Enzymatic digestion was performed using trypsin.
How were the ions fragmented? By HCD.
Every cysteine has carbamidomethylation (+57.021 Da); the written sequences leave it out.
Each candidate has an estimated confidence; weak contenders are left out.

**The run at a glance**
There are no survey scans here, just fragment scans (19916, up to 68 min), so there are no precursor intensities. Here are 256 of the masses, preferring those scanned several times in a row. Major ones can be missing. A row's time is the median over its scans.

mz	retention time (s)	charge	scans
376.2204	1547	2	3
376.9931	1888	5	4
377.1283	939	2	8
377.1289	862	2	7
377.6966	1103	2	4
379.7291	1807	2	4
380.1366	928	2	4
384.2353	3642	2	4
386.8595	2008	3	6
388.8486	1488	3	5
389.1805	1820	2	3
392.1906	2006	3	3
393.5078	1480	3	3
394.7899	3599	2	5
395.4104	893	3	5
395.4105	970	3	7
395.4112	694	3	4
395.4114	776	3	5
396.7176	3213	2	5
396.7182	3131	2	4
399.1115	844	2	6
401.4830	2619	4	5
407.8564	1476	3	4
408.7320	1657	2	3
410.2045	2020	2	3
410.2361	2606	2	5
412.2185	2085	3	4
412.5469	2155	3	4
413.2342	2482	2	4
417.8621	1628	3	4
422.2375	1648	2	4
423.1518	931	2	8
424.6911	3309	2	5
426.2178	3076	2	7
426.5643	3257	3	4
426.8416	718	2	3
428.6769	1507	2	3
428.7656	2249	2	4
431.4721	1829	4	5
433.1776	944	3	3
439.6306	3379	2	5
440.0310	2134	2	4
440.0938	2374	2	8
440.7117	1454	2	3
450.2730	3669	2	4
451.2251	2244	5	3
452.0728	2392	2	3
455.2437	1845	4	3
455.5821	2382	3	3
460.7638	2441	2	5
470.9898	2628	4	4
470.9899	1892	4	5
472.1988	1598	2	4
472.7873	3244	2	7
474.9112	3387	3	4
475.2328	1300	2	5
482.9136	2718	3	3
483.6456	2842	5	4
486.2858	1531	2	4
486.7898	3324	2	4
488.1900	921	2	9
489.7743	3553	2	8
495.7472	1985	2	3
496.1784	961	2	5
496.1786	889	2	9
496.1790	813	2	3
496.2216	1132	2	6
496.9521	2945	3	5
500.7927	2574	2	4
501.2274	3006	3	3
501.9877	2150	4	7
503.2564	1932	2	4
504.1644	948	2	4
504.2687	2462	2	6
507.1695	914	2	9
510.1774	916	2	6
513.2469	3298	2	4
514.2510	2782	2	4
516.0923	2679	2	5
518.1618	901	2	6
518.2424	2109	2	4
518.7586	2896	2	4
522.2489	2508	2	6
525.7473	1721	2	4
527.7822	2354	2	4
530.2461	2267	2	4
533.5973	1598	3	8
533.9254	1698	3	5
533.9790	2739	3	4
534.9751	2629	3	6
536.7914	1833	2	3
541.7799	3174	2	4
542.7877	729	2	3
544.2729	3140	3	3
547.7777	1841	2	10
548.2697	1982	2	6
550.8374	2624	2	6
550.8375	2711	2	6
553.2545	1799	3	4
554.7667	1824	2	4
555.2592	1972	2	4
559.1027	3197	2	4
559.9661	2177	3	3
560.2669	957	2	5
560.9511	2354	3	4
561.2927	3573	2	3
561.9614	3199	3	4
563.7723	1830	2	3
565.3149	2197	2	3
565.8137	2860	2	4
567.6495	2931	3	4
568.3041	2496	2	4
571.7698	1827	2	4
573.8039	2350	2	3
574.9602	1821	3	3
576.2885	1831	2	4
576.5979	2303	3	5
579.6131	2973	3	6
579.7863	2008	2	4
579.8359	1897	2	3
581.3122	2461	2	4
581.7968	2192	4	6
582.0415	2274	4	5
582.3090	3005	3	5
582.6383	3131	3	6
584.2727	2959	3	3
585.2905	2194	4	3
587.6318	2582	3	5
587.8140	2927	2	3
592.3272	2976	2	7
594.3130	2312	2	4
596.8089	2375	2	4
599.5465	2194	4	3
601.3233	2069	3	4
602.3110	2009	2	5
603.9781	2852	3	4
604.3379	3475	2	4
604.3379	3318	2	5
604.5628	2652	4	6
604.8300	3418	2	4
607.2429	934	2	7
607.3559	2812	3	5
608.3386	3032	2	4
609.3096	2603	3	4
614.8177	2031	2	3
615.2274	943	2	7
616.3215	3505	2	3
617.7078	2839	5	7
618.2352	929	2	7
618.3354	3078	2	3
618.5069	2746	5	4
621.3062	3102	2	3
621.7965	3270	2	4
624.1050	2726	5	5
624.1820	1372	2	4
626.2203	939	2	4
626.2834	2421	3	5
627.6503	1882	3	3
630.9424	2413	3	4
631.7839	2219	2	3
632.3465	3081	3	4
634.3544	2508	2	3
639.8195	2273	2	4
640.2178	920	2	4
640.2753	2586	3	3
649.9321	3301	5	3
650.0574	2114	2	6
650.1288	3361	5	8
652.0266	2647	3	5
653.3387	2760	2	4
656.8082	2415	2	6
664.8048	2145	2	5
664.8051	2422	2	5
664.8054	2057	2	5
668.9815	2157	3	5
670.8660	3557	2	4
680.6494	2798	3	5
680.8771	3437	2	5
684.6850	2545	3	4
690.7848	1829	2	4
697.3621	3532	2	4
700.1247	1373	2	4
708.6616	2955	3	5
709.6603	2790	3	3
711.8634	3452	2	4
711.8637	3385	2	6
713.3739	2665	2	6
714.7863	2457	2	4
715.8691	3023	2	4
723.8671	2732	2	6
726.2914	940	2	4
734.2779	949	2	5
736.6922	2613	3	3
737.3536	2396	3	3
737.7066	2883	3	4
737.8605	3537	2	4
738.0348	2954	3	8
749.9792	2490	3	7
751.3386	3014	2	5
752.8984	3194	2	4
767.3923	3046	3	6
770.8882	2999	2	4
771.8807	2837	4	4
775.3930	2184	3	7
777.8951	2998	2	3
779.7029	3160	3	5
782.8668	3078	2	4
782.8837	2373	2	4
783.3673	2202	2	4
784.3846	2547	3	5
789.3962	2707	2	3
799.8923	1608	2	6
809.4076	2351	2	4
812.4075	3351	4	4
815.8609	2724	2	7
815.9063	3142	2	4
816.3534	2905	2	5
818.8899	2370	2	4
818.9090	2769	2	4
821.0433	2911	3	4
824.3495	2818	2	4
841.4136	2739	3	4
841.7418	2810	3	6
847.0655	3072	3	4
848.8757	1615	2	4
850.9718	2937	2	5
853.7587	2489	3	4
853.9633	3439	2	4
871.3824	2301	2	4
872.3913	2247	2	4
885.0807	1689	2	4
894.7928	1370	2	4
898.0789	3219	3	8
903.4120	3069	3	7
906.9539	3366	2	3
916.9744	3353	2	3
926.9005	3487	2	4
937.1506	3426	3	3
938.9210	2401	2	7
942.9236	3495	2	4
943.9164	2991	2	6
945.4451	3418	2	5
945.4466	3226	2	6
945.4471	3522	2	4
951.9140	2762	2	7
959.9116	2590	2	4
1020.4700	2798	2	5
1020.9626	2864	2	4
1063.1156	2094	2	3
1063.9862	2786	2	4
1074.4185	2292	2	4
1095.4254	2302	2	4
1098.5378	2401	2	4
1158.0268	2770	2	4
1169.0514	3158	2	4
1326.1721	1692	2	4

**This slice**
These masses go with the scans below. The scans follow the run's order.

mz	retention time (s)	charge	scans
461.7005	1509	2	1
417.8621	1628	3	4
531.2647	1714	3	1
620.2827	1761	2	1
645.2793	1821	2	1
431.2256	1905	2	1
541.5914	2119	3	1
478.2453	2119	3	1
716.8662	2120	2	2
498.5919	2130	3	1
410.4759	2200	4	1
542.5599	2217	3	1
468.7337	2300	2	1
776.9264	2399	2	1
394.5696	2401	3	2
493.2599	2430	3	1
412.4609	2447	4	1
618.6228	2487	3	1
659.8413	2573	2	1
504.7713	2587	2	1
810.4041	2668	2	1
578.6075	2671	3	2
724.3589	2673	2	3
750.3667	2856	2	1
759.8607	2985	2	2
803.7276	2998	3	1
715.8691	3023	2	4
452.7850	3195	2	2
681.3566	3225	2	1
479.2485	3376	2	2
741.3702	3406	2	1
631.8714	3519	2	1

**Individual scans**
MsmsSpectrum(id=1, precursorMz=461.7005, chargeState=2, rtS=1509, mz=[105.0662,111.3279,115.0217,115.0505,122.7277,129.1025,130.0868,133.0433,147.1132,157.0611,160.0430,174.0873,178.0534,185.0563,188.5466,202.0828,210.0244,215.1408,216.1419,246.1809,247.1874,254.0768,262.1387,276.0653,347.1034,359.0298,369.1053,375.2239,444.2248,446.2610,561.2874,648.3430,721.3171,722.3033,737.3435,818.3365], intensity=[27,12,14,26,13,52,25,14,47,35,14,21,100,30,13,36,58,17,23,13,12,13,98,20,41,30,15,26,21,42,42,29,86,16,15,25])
What each peak is: 147.1132 y1 +K, 262.1387 y2 +D, 375.2239 y3 +I, 446.2610 y4 +A, 561.2874 y5 +D, 721.3171 y6 +C, 202.0828 b2 +SN, 129.1025 y1-H2O, 130.0868 y1-NH3, 818.3365 y7-NH3, 185.0563 b2-NH3, 174.0873 a2, 276.0653 internal-CD, 347.1034 internal-CDA, 133.0433 imm. C(cam)
What it could be:
#1 SNCDAIDK | high, 99%

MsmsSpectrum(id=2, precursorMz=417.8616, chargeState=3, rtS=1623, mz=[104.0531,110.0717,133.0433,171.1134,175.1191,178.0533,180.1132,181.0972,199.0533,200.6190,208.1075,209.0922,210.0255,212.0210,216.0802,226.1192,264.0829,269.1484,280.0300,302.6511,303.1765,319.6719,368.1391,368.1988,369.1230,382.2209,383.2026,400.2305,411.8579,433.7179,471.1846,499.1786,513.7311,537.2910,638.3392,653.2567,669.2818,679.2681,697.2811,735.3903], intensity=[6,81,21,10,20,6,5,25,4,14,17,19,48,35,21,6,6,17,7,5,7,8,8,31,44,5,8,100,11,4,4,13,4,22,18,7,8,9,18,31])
What each peak is: 175.1191 y1 +R, 303.1765 y2 +Q, 400.2305 y3 +P, 200.6190 y3++, 537.2910 y4 +H, 269.1484 y4++, 638.3392 y5 +T, 319.6719 y5++, 735.3903 y6 +P, 368.1988 y6++, 433.7179 y7++ +M, 513.7311 y8++ +C, 226.1192 b2 +QP, 382.2209 y3-H2O, 383.2026 y3-NH3, 208.1075 b2-H2O, 209.0922 b2-NH3, 368.1391 b3-H2O, 369.1230 b3-NH3, 499.1786 b4-H2O, 697.2811 b6-H2O, 411.8579 precursor-H2O+++, 104.0531 imm. M, 110.0717 imm. H, 133.0433 imm. C(cam)
What it could be:
#1 QPCMPTHPQR | high, 99%

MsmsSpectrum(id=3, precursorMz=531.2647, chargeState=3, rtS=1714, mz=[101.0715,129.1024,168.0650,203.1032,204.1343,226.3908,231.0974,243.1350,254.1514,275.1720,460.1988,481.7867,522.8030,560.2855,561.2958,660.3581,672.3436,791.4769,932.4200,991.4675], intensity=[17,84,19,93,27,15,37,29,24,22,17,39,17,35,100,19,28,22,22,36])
What each peak is: 204.1343 y2 +GK, 275.1720 y3 +A, 561.2958 y6 +GTQ, 991.4675 y10, 560.2855 y11++ +K, 231.0974 b2 +TE, 932.4200 b8, 129.1024 y1-H2O, 672.3436 y13-H2O++, 203.1032 a2, 243.1350 internal-EL, 101.0715 imm. Q
What it could be:
#1 TEELKESDVGTQAGK | high, 99%

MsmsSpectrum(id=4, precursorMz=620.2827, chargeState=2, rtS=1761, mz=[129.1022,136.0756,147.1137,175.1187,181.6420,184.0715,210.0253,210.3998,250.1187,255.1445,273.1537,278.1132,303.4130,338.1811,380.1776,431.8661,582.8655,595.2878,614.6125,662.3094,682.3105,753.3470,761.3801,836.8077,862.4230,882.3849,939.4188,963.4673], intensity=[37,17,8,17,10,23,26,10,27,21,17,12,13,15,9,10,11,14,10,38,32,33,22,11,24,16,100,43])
What each peak is: 175.1187 y1 +R, 338.1811 y2 +Y, 595.2878 y5 +GAE, 682.3105 y6 +S, 753.3470 y7 +A, 882.3849 y8 +E, 939.4188 y9 +G, 184.0715 b3-H2O, 136.0756 imm. Y
What it could be:
#1 GSGVGEASGAEYR | high, 99%

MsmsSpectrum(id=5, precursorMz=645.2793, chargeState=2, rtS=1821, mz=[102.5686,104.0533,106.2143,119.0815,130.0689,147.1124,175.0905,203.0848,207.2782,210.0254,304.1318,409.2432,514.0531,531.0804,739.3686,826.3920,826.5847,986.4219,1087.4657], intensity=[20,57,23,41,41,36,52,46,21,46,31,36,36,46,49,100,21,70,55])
What each peak is: 147.1124 y1 +K, 409.2432 y3 +YV, 826.3920 y7, 986.4219 y8 +C, 1087.4657 y9 +T, 203.0848 b2 +MA, 304.1318 b3 +T, 175.0905 a2, 104.0533 imm. M
What it could be:
#1 MATCSSDQYVK | high, 99%

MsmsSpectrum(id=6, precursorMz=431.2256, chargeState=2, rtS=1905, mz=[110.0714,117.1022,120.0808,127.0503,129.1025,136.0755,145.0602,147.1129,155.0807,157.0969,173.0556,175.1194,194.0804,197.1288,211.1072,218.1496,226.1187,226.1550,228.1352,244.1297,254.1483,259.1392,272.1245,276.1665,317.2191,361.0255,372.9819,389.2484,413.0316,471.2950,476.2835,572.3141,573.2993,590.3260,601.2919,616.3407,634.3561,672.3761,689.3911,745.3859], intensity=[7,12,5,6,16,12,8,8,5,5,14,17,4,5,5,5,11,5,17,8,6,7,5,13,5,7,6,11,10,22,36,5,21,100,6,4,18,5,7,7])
What each peak is: 175.1194 y1 +R, 276.1665 y2 +T, 389.2484 y3 +L, 476.2835 y4 +S, 590.3260 y5 +N, 689.3911 y6 +V, 173.0556 b2 +DG, 272.1245 b3 +V, 259.1392 y2-NH3, 572.3141 y5-H2O, 573.2993 y5-NH3, 145.0602 a2, 244.1297 a3, 129.1025 internal-GV-CO, 157.0969 internal-GV
What it could be:
#1 DGVNSLTR | high, 99%

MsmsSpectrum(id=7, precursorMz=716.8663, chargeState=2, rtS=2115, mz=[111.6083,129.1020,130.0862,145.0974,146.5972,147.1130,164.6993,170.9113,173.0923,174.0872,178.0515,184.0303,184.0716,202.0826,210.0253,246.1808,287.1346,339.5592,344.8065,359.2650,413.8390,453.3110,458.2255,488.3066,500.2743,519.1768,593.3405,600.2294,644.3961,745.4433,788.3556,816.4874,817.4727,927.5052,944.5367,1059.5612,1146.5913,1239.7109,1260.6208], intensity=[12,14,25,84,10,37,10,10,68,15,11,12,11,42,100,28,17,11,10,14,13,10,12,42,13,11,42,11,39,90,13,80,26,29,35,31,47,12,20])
What each peak is: 147.1130 y1 +K, 246.1808 y2 +V, 359.2650 y3 +I, 488.3066 y4 +E, 644.3961 y6 +GV, 745.4433 y7 +T, 816.4874 y8 +A, 944.5367 y9 +Q, 1059.5612 y10 +D, 1146.5913 y11 +S, 173.0923 b2 +TA, 287.1346 b3 +N, 129.1020 y1-H2O, 130.0862 y1-NH3, 927.5052 y9-NH3, 600.2294 b6-NH3, 145.0974 a2, 174.0872 internal-NS-CO, 184.0716 internal-NS-H2O, 202.0826 internal-NS
What it could be:
#1 TANSDQATGVEIVK | high, 99%

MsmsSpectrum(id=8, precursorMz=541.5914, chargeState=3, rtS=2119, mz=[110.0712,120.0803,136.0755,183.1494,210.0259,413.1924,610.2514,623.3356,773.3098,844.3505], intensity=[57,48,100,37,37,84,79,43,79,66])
What each peak is: 610.2514 y5, 773.3098 y6 +Y, 844.3505 y7 +A, 413.1924 b3 +FQH, 623.3356 b5 +PL, 110.0712 imm. H, 120.0803 imm. F, 136.0755 imm. Y
What it could be:
#1 FQHPLGVAYCESSK | fairly high, 90%

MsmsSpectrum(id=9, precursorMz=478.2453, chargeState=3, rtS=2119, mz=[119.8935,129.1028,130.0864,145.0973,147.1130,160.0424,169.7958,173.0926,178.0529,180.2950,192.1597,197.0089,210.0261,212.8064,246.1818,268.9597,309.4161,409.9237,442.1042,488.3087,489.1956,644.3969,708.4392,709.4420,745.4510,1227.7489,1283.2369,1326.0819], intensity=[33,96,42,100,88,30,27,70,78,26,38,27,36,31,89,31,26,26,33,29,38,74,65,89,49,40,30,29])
Same neutral mass as scan 7, in a different charge state and at about the same time. The peaks in common include that scan's b2, y1, y2, y4, y6 and y7.
What each peak is: 147.1130 y1 +K, 246.1818 y2 +V, 488.3087 y4 +EI, 644.3969 y6 +GV, 745.4510 y7 +T, 173.0926 b2 +TA, 489.1956 b5 +NSD, 129.1028 y1-H2O, 130.0864 y1-NH3, 145.0973 a2
What it could be:
#1 TANSDQATGVEIVK | high, 99%

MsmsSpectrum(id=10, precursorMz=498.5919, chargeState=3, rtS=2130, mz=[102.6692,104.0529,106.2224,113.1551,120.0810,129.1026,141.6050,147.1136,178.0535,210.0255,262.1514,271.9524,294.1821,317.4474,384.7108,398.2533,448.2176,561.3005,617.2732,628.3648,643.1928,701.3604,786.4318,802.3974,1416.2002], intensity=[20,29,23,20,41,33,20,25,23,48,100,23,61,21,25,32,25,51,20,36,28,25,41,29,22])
What each peak is: 262.1514 y2 +SR, 448.2176 y4 +AD, 561.3005 y5 +I, 398.2533 b4, 628.3648 b6 +VM, 786.4318 b8 +TG, 701.3604 y7-CH4SO, 384.7108 b8-H2O++, 104.0529 imm. M
What it could be:
#1 RIGAVMTGM[+15.9949]IADSR | fairly high, 90%

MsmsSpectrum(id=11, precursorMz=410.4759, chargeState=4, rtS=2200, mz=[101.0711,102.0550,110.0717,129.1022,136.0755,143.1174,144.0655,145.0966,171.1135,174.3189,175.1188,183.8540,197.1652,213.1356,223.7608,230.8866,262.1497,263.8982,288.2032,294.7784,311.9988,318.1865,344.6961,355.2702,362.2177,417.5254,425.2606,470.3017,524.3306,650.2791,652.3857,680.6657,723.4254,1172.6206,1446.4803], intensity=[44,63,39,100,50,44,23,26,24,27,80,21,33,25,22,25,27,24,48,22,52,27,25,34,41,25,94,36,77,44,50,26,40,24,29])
What each peak is: 175.1188 y1 +R, 288.2032 y2 +L, 425.2606 y3 +H, 213.1356 y3++, 524.3306 y4 +V, 652.3857 y5 +Q, 723.4254 y6 +A, 362.2177 y6++, 355.2702 b3 +KLL, 470.3017 b4 +D, 318.1865 y5-NH3++, 101.0711 imm. Q, 102.0550 imm. E, 110.0717 imm. H
What it could be:
#1 KLLDTDETAQVHLR | high, 99%

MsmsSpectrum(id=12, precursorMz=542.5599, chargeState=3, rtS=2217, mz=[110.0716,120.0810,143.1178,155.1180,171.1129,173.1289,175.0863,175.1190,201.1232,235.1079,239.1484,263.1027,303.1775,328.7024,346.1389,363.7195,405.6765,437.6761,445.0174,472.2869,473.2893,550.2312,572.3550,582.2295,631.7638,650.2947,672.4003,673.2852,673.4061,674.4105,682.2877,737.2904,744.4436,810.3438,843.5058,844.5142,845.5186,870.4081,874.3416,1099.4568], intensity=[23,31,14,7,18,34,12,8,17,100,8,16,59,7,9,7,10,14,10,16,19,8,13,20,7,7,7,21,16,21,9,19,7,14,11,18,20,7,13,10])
What each peak is: 175.1190 y1 +R, 303.1775 y2 +Q, 737.2904 y6, 874.3416 y7 +H, 437.6761 y7++, 582.2295 y10++ +SAM, 631.7638 y11++ +V, 682.2877 y12++ +T, 263.1027 b2 +DF, 810.3438 y7-CH4SO, 405.6765 y7-CH4SO++, 1099.4568 y10-CH4SO, 550.2312 y10-CH4SO++, 673.2852 y12-H2O++, 346.1389 b3-H2O, 235.1079 a2, 173.1289 internal-TV-CO, 201.1232 internal-TV, 110.0716 imm. H, 120.0810 imm. F
What it could be:
#1 DFTVSAMHGDM[+15.9949]DQR | high, 99%

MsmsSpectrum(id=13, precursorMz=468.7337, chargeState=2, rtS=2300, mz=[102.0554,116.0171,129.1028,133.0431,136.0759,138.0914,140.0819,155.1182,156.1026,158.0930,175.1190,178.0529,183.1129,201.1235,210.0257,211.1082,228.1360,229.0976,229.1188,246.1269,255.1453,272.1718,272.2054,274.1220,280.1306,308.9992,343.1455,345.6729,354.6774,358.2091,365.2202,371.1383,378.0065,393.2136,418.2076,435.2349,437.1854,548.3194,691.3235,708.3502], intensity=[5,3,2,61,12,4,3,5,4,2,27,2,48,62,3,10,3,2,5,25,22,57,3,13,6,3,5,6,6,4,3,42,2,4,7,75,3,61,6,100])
What each peak is: 175.1190 y1 +R, 272.1718 y2 +P, 435.2349 y3 +Y, 548.3194 y4 +L, 708.3502 y5 +C, 354.6774 y5++, 229.1188 b2 +EV, 158.0930 y1-NH3, 255.1453 y2-NH3, 418.2076 y3-NH3, 691.3235 y5-NH3, 211.1082 b2-H2O, 371.1383 b3-H2O, 102.0554 a1, 201.1235 a2, 246.1269 internal-CL-CO, 274.1220 internal-CL, 437.1854 internal-CLY, 133.0431 imm. C(cam), 136.0759 imm. Y
What it could be:
#1 EVCLYPR | high, 99%

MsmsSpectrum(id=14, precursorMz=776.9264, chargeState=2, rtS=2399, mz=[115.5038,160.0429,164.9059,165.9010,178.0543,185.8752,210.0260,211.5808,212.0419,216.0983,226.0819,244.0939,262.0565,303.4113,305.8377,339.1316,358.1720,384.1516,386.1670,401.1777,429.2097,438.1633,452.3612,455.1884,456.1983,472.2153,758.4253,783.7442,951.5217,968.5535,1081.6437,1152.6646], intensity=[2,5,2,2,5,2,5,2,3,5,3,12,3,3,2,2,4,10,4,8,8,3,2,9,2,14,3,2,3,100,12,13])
What each peak is: 758.4253 y7, 968.5535 y9 +PI, 1081.6437 y10 +I, 1152.6646 y11 +A, 401.1777 b3 +N[+0.9840]ER, 472.2153 b4 +A, 951.5217 y9-NH3, 384.1516 b3-NH3, 455.1884 b4-NH3
What it could be:
#1 N[+0.9840]ERAIPITQTGPVR | low, 55%

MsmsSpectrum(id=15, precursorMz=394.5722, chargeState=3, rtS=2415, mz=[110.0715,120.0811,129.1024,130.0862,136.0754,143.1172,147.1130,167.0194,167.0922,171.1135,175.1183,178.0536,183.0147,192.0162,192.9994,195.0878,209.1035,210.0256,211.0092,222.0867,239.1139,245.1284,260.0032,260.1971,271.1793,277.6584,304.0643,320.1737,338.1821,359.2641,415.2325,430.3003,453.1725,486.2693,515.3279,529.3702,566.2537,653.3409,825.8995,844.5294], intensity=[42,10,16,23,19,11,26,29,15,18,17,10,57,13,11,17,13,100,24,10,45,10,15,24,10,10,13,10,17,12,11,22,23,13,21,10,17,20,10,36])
What each peak is: 147.1130 y1 +K, 260.1971 y2 +L, 359.2641 y3 +V, 430.3003 y4 +A, 529.3702 y5 +V, 844.5294 y8 +PFA, 338.1821 b3 +VTH, 653.3409 b6 +PFA, 129.1024 y1-H2O, 130.0862 y1-NH3, 320.1737 b3-H2O, 415.2325 internal-PFAV, 486.2693 internal-PFAVA, 110.0715 imm. H, 120.0811 imm. F
What it could be:
#1 VTHPFAVAVLK | high, 99%

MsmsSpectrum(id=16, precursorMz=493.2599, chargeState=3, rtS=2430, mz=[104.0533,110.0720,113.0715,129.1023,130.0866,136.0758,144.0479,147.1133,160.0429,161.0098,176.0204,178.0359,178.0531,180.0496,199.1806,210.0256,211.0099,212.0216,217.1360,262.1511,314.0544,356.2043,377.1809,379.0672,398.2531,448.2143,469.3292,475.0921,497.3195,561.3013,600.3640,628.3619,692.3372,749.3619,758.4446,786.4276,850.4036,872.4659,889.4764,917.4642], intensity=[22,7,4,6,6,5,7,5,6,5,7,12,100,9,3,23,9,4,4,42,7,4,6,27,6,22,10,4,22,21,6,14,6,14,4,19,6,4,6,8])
Against scan 10, this peptide measures about 16.00 Da lighter. The peaks in common include scan 10's b4, b6, b8, y2, y4 and y5.
What each peak is: 262.1511 y2 +SR, 377.1809 y3 +D, 448.2143 y4 +A, 561.3013 y5 +I, 692.3372 y6 +M, 749.3619 y7 +G, 850.4036 y8 +T, 398.2531 b4, 497.3195 b5 +V, 628.3619 b6 +M, 786.4276 b8 +TG, 917.4642 b9 +M, 356.2043 b7-H2O++, 600.3640 a6, 889.4764 a9, 104.0533 imm. M
What it could be:
#1 RIGAVMTGMIADSR | high, 99%

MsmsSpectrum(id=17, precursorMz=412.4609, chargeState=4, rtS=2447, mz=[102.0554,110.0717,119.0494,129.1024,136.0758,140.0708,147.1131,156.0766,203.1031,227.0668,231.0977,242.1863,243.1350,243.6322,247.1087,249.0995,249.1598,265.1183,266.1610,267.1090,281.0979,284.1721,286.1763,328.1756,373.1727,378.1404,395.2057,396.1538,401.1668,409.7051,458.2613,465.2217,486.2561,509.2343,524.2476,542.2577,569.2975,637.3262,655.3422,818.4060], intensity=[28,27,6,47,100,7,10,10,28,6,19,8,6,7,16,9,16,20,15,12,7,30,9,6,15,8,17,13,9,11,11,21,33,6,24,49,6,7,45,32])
What each peak is: 147.1131 y1 +K, 284.1721 y2 +H, 542.2577 y4 +EE, 655.3422 y5 +L, 328.1756 y5++, 818.4060 y6 +Y, 409.7051 y6++, 242.1863 b2 +IK, 486.2561 b4 +ED, 243.6322 b4++, 129.1024 y1-H2O, 266.1610 y2-H2O, 395.2057 y3-H2O, 524.2476 y4-H2O, 637.3262 y5-H2O, 465.2217 y7-H2O++, 458.2613 a4, 203.1031 internal-TE-CO, 231.0977 internal-TE, 243.1350 internal-LE, 249.0995 internal-EH-H2O, 267.1090 internal-EH, 373.1727 internal-KED, 378.1404 internal-EEH-H2O, 396.1538 internal-EEH, 509.2343 internal-LEEH, 102.0554 imm. E, 110.0717 imm. H, 136.0758 imm. Y
What it could be:
#1 IKEDLTEYLEEHK | high, 99%

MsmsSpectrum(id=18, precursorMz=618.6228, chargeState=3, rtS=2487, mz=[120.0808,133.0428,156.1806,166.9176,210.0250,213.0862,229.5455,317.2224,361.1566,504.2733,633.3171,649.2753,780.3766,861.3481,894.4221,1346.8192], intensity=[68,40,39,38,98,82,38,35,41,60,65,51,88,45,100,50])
What each peak is: 504.2733 y4, 633.3171 y5 +E, 780.3766 y6 +F, 894.4221 y7 +N, 649.2753 b5, 861.3481 b7 +PD, 213.0862 internal-PD, 120.0808 imm. F, 133.0428 imm. C(cam)
What it could be:
#1 KM[+15.9949]NVCPDVNFEELSR | fairly high, 90%

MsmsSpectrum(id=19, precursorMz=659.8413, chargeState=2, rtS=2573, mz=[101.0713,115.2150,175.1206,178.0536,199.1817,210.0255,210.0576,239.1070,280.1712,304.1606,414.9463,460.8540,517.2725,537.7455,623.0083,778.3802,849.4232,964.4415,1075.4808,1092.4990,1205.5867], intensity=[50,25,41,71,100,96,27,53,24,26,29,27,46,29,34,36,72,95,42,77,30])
What each peak is: 175.1206 y1 +R, 304.1606 y2 +E, 517.2725 y4 +NV, 778.3802 y6 +NF, 849.4232 y7 +A, 964.4415 y8 +D, 1092.4990 y9 +Q, 1205.5867 y10 +L, 1075.4808 y9-NH3, 537.7455 y9-H2O++, 199.1817 a2, 101.0713 imm. Q
What it could be:
#1 LLQDANFNVER | high, 99%

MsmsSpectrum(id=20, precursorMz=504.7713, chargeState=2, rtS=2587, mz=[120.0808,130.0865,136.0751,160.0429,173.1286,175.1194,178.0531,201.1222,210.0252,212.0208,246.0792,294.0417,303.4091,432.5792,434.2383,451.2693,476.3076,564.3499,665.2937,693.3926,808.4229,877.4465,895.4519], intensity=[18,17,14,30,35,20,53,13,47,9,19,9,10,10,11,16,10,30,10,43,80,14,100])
What each peak is: 175.1194 y1 +R, 451.2693 y3 +YL, 564.3499 y4 +L, 693.3926 y5 +E, 808.4229 y6 +D, 895.4519 y7 +S, 201.1222 b2 +LS, 434.2383 y3-NH3, 877.4465 y7-H2O, 173.1286 a2, 136.0751 imm. Y
What it could be:
#1 LSDELYLR | high, 99%

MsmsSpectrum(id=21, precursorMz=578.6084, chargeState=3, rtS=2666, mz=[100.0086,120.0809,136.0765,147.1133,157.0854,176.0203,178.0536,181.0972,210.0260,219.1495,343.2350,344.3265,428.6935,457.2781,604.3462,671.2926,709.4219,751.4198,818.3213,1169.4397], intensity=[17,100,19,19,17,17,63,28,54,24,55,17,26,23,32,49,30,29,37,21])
What each peak is: 147.1133 y1 +K, 343.2350 y3 +PV, 457.2781 y4 +N, 604.3462 y5 +F, 751.4198 y6 +F, 671.2926 b6-H2O, 818.3213 b7-H2O, 120.0809 imm. F
What it could be:
#1 EPPHNNM[+15.9949]FFFNPVK | fairly high, 90%

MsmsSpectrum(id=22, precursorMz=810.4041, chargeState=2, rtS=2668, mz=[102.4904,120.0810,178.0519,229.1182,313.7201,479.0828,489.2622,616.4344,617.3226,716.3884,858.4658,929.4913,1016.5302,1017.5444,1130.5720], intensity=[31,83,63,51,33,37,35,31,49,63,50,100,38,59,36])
What each peak is: 489.2622 y4, 617.3226 y5 +Q, 716.3884 y6 +V, 858.4658 y8 +AA, 929.4913 y9 +A, 1016.5302 y10 +S, 1130.5720 y11 +N, 229.1182 b2 +ID, 120.0810 imm. F
What it could be:
#1 IDFNNSAAAVQDINK | high, 99%

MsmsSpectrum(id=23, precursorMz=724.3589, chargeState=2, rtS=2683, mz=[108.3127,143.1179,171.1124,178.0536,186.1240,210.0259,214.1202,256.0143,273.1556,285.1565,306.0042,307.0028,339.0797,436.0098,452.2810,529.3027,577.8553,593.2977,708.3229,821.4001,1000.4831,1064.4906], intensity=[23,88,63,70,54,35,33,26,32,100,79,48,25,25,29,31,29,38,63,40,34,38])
What each peak is: 593.2977 y5, 708.3229 y6 +N[+0.9840], 821.4001 y7 +L, 1064.4906 y9 +DQ, 171.1124 b2 +GL, 285.1565 b3 +N, 143.1179 a2, 186.1240 internal-NV-CO, 214.1202 internal-NV
What it could be:
#1 GLNVDQLN[+0.9840]M[+15.9949]LGEK | high, 98%

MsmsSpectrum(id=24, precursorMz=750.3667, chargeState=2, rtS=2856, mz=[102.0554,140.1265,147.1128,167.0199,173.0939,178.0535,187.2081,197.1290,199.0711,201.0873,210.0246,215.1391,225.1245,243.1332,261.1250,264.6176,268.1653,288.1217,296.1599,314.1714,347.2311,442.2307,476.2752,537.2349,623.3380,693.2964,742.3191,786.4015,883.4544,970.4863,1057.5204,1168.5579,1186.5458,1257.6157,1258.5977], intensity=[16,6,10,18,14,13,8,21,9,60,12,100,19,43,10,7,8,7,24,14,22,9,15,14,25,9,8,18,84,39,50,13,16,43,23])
What each peak is: 147.1128 y1 +K, 347.2311 y3 +SL, 476.2752 y4 +E, 623.3380 y5 +F, 786.4015 y6 +Y, 883.4544 y7 +P, 442.2307 y7++, 970.4863 y8 +S, 1057.5204 y9 +S, 243.1332 b2 +EL, 314.1714 b3 +A, 1168.5579 y10-H2O, 225.1245 b2-H2O, 296.1599 b3-H2O, 102.0554 a1, 215.1391 a2, 201.0873 internal-AE, 261.1250 internal-PY, 537.2349 internal-PYFE
What it could be:
#1 ELAESSPYFESLK | high, 99%

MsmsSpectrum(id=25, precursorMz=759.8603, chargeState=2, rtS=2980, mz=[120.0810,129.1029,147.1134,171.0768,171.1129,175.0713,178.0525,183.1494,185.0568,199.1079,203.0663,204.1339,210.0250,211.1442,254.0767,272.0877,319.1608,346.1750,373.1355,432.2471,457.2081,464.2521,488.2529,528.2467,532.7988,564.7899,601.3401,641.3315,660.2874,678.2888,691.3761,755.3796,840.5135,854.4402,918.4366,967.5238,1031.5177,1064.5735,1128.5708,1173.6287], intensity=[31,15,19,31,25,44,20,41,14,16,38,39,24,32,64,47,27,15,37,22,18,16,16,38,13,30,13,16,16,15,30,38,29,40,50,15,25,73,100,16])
What each peak is: 147.1134 y1 +K, 457.2081 y3 +M[+15.9949]Y, 528.2467 y4 +A, 641.3315 y5 +I, 755.3796 y6 +N, 918.4366 y7 +Y, 1031.5177 y8 +L, 1128.5708 y9 +P, 564.7899 y9++, 203.0663 b2 +DS, 129.1029 y1-H2O, 464.2521 y4-CH4SO, 691.3761 y6-CH4SO, 854.4402 y7-CH4SO, 967.5238 y8-CH4SO, 1064.5735 y9-CH4SO, 185.0568 b2-H2O, 272.0877 b3-H2O, 373.1355 b4-H2O, 175.0713 a2, 171.1129 internal-TP-CO, 183.1494 internal-PL-CO, 199.1079 internal-TP, 211.1442 internal-PL, 488.2529 internal-PLYN
What it could be:
#1 DSSTPLYNIAM[+15.9949]YK | high, 99%

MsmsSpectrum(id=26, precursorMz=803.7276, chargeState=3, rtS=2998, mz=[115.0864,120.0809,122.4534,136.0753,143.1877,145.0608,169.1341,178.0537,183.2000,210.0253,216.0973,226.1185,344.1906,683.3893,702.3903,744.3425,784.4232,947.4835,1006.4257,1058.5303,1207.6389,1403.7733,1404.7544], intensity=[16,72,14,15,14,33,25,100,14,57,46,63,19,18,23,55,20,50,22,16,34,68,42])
What each peak is: 683.3893 y6, 784.4232 y7 +T, 947.4835 y8 +Y, 1207.6389 y10 +FI, 1403.7733 y12 +PV, 702.3903 y12++, 145.0608 b2 +SG, 216.0973 b3 +A, 1006.4257 b10, 226.1185 internal-PQ, 120.0809 imm. F, 136.0753 imm. Y
What it could be:
#1 SGAFDDSTPQPVFIYTTANHIK | fairly high, 90%

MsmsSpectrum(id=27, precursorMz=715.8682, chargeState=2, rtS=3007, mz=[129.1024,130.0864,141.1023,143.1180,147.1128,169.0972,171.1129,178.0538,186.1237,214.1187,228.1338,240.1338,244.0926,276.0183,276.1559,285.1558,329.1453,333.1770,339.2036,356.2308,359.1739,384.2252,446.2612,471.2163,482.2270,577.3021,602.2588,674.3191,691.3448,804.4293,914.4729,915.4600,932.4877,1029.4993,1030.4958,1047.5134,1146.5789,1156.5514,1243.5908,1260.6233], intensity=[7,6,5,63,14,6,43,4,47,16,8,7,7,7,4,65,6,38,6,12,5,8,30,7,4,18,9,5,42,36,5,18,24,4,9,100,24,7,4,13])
Against scan 23, the neutral mass is about 16.98 Da lighter. Shared peaks include scan 23's b2 and b3. Shifted by that mass: scan 23's y6 to 691.3448, y7 to 804.4293, y9 to 1047.5134.
What each peak is: 147.1128 y1 +K, 276.1559 y2 +E, 333.1770 y3 +G, 446.2612 y4 +L, 577.3021 y5 +M, 691.3448 y6 +N, 804.4293 y7 +L, 932.4877 y8 +Q, 1047.5134 y9 +D, 1146.5789 y10 +V, 1260.6233 y11 +N, 171.1129 b2 +GL, 285.1558 b3 +N, 384.2252 b4 +V, 129.1024 y1-H2O, 130.0864 y1-NH3, 674.3191 y6-NH3, 914.4729 y8-H2O, 915.4600 y8-NH3, 1029.4993 y9-H2O, 1030.4958 y9-NH3, 1243.5908 y11-NH3, 482.2270 b5-NH3, 143.1180 a2, 356.2308 a4, 186.1237 internal-NV-CO, 214.1187 internal-NV, 228.1338 internal-LN, 244.0926 internal-DQ, 329.1453 internal-NVD, 359.1739 internal-LNM, 471.2163 internal-DQLN
What it could be:
#1 GLNVDQLNMLGEK | high, 99%

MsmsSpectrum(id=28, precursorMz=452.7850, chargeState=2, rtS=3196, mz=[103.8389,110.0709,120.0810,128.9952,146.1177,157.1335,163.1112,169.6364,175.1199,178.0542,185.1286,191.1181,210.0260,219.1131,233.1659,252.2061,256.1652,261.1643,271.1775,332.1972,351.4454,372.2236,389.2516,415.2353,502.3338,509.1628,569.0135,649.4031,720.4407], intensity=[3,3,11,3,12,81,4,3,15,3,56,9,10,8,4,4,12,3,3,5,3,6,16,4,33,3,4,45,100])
What each peak is: 175.1199 y1 +R, 389.2516 y3 +TL, 502.3338 y4 +L, 649.4031 y5 +F, 720.4407 y6 +A, 185.1286 b2 +AL, 256.1652 b3 +A, 271.1775 y2-NH3, 372.2236 y3-NH3, 157.1335 a2, 191.1181 internal-AF-CO, 219.1131 internal-AF, 332.1972 internal-LAF, 120.0810 imm. F
What it could be:
#1 ALAFLTLR | high, 99%

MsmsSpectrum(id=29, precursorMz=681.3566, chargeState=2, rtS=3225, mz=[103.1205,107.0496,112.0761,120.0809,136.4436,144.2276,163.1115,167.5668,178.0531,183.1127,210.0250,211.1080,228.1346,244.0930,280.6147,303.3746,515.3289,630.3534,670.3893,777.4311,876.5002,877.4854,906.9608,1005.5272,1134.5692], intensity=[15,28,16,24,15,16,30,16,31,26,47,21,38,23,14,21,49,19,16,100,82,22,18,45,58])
What each peak is: 515.3289 y4, 630.3534 y5 +D, 777.4311 y6 +F, 876.5002 y7 +V, 1005.5272 y8 +E, 1134.5692 y9 +E, 228.1346 b2 +LN, 211.1080 b2-NH3, 244.0930 internal-NE, 120.0809 imm. F
What it could be:
#1 LNEEVFDIINR | high, 99%

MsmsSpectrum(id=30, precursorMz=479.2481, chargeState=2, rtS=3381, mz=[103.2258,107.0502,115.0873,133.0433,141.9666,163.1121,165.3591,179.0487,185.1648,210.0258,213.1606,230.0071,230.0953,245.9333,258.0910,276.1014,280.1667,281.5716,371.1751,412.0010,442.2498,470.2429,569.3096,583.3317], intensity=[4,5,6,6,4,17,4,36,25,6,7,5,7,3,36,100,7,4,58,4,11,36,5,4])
What each peak is: 179.0487 y1 +C, 276.1014 y2 +P, 213.1606 b2 +VL, 470.2429 b4 +PC, 583.3317 b5 +L, 258.0910 y2-H2O, 185.1648 a2, 442.2498 a4, 371.1751 internal-LPC, 133.0433 imm. C(cam)
What it could be:
#1 VLPCLVPC | high, 98%

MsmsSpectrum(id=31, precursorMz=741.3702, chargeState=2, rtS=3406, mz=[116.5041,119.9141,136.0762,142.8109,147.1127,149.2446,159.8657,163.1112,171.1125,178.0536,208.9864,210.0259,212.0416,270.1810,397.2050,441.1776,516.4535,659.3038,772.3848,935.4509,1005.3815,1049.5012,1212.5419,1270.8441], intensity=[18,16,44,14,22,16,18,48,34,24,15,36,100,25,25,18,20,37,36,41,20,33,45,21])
What each peak is: 147.1127 y1 +K, 397.2050 y3 +SY, 659.3038 y5 +FD, 772.3848 y6 +L, 935.4509 y7 +Y, 1049.5012 y8 +N, 171.1125 b2 +LG, 270.1810 b3 +V, 441.1776 internal-YNY, 136.0762 imm. Y
What it could be:
#1 LGVYNYLFDSYK | high, 99%

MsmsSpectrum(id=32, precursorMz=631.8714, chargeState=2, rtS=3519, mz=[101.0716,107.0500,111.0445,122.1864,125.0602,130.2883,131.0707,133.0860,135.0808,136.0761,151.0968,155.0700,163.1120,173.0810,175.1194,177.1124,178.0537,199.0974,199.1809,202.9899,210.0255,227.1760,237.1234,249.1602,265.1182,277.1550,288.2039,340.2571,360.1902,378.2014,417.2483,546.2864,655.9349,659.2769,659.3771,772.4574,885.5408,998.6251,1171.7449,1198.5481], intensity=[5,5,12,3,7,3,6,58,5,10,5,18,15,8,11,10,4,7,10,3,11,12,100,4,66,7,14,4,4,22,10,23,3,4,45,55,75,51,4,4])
What each peak is: 175.1194 y1 +R, 288.2039 y2 +L, 417.2483 y3 +E, 546.2864 y4 +E, 659.3771 y5 +L, 772.4574 y6 +L, 885.5408 y7 +L, 998.6251 y8 +I, 265.1182 b2 +TY, 378.2014 b3 +I, 360.1902 b3-H2O, 237.1234 a2, 199.1809 internal-IL-CO, 227.1760 internal-IL, 249.1602 internal-YI-CO, 277.1550 internal-YI, 340.2571 internal-ILL, 136.0761 imm. Y
What it could be:
#1 TYILLLEELR | high, 99%

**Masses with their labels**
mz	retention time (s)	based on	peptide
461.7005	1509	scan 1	SNCDAIDK
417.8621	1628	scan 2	QPCMPTHPQR
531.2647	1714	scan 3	TEELKESDVGTQAGK
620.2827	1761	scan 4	GSGVGEASGAEYR
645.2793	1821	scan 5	MATCSSDQYVK
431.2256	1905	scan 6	DGVNSLTR
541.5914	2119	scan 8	FQHPLGVAYCESSK
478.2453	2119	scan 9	TANSDQATGVEIVK
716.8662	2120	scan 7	TANSDQATGVEIVK
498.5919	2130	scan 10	RIGAVMTGM[+15.9949]IADSR
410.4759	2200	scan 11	KLLDTDETAQVHLR
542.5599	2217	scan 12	DFTVSAMHGDM[+15.9949]DQR
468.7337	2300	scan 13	EVCLYPR
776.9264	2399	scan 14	N[+0.9840]ERAIPITQTGPVR (uncertain)
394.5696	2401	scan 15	VTHPFAVAVLK
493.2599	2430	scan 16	RIGAVMTGMIADSR
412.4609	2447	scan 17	IKEDLTEYLEEHK
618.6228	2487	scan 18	KM[+15.9949]NVCPDVNFEELSR
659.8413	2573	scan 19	LLQDANFNVER
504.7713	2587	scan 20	LSDELYLR
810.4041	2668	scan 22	IDFNNSAAAVQDINK
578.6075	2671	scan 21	EPPHNNM[+15.9949]FFFNPVK
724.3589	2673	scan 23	GLNVDQLN[+0.9840]M[+15.9949]LGEK
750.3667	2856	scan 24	ELAESSPYFESLK
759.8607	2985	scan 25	DSSTPLYNIAM[+15.9949]YK
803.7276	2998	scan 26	SGAFDDSTPQPVFIYTTANHIK
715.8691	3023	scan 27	GLNVDQLNMLGEK
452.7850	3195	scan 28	ALAFLTLR
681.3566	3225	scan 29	LNEEVFDIINR
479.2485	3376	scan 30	VLPCLVPC
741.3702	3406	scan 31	LGVYNYLFDSYK
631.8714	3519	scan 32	TYILLLEELR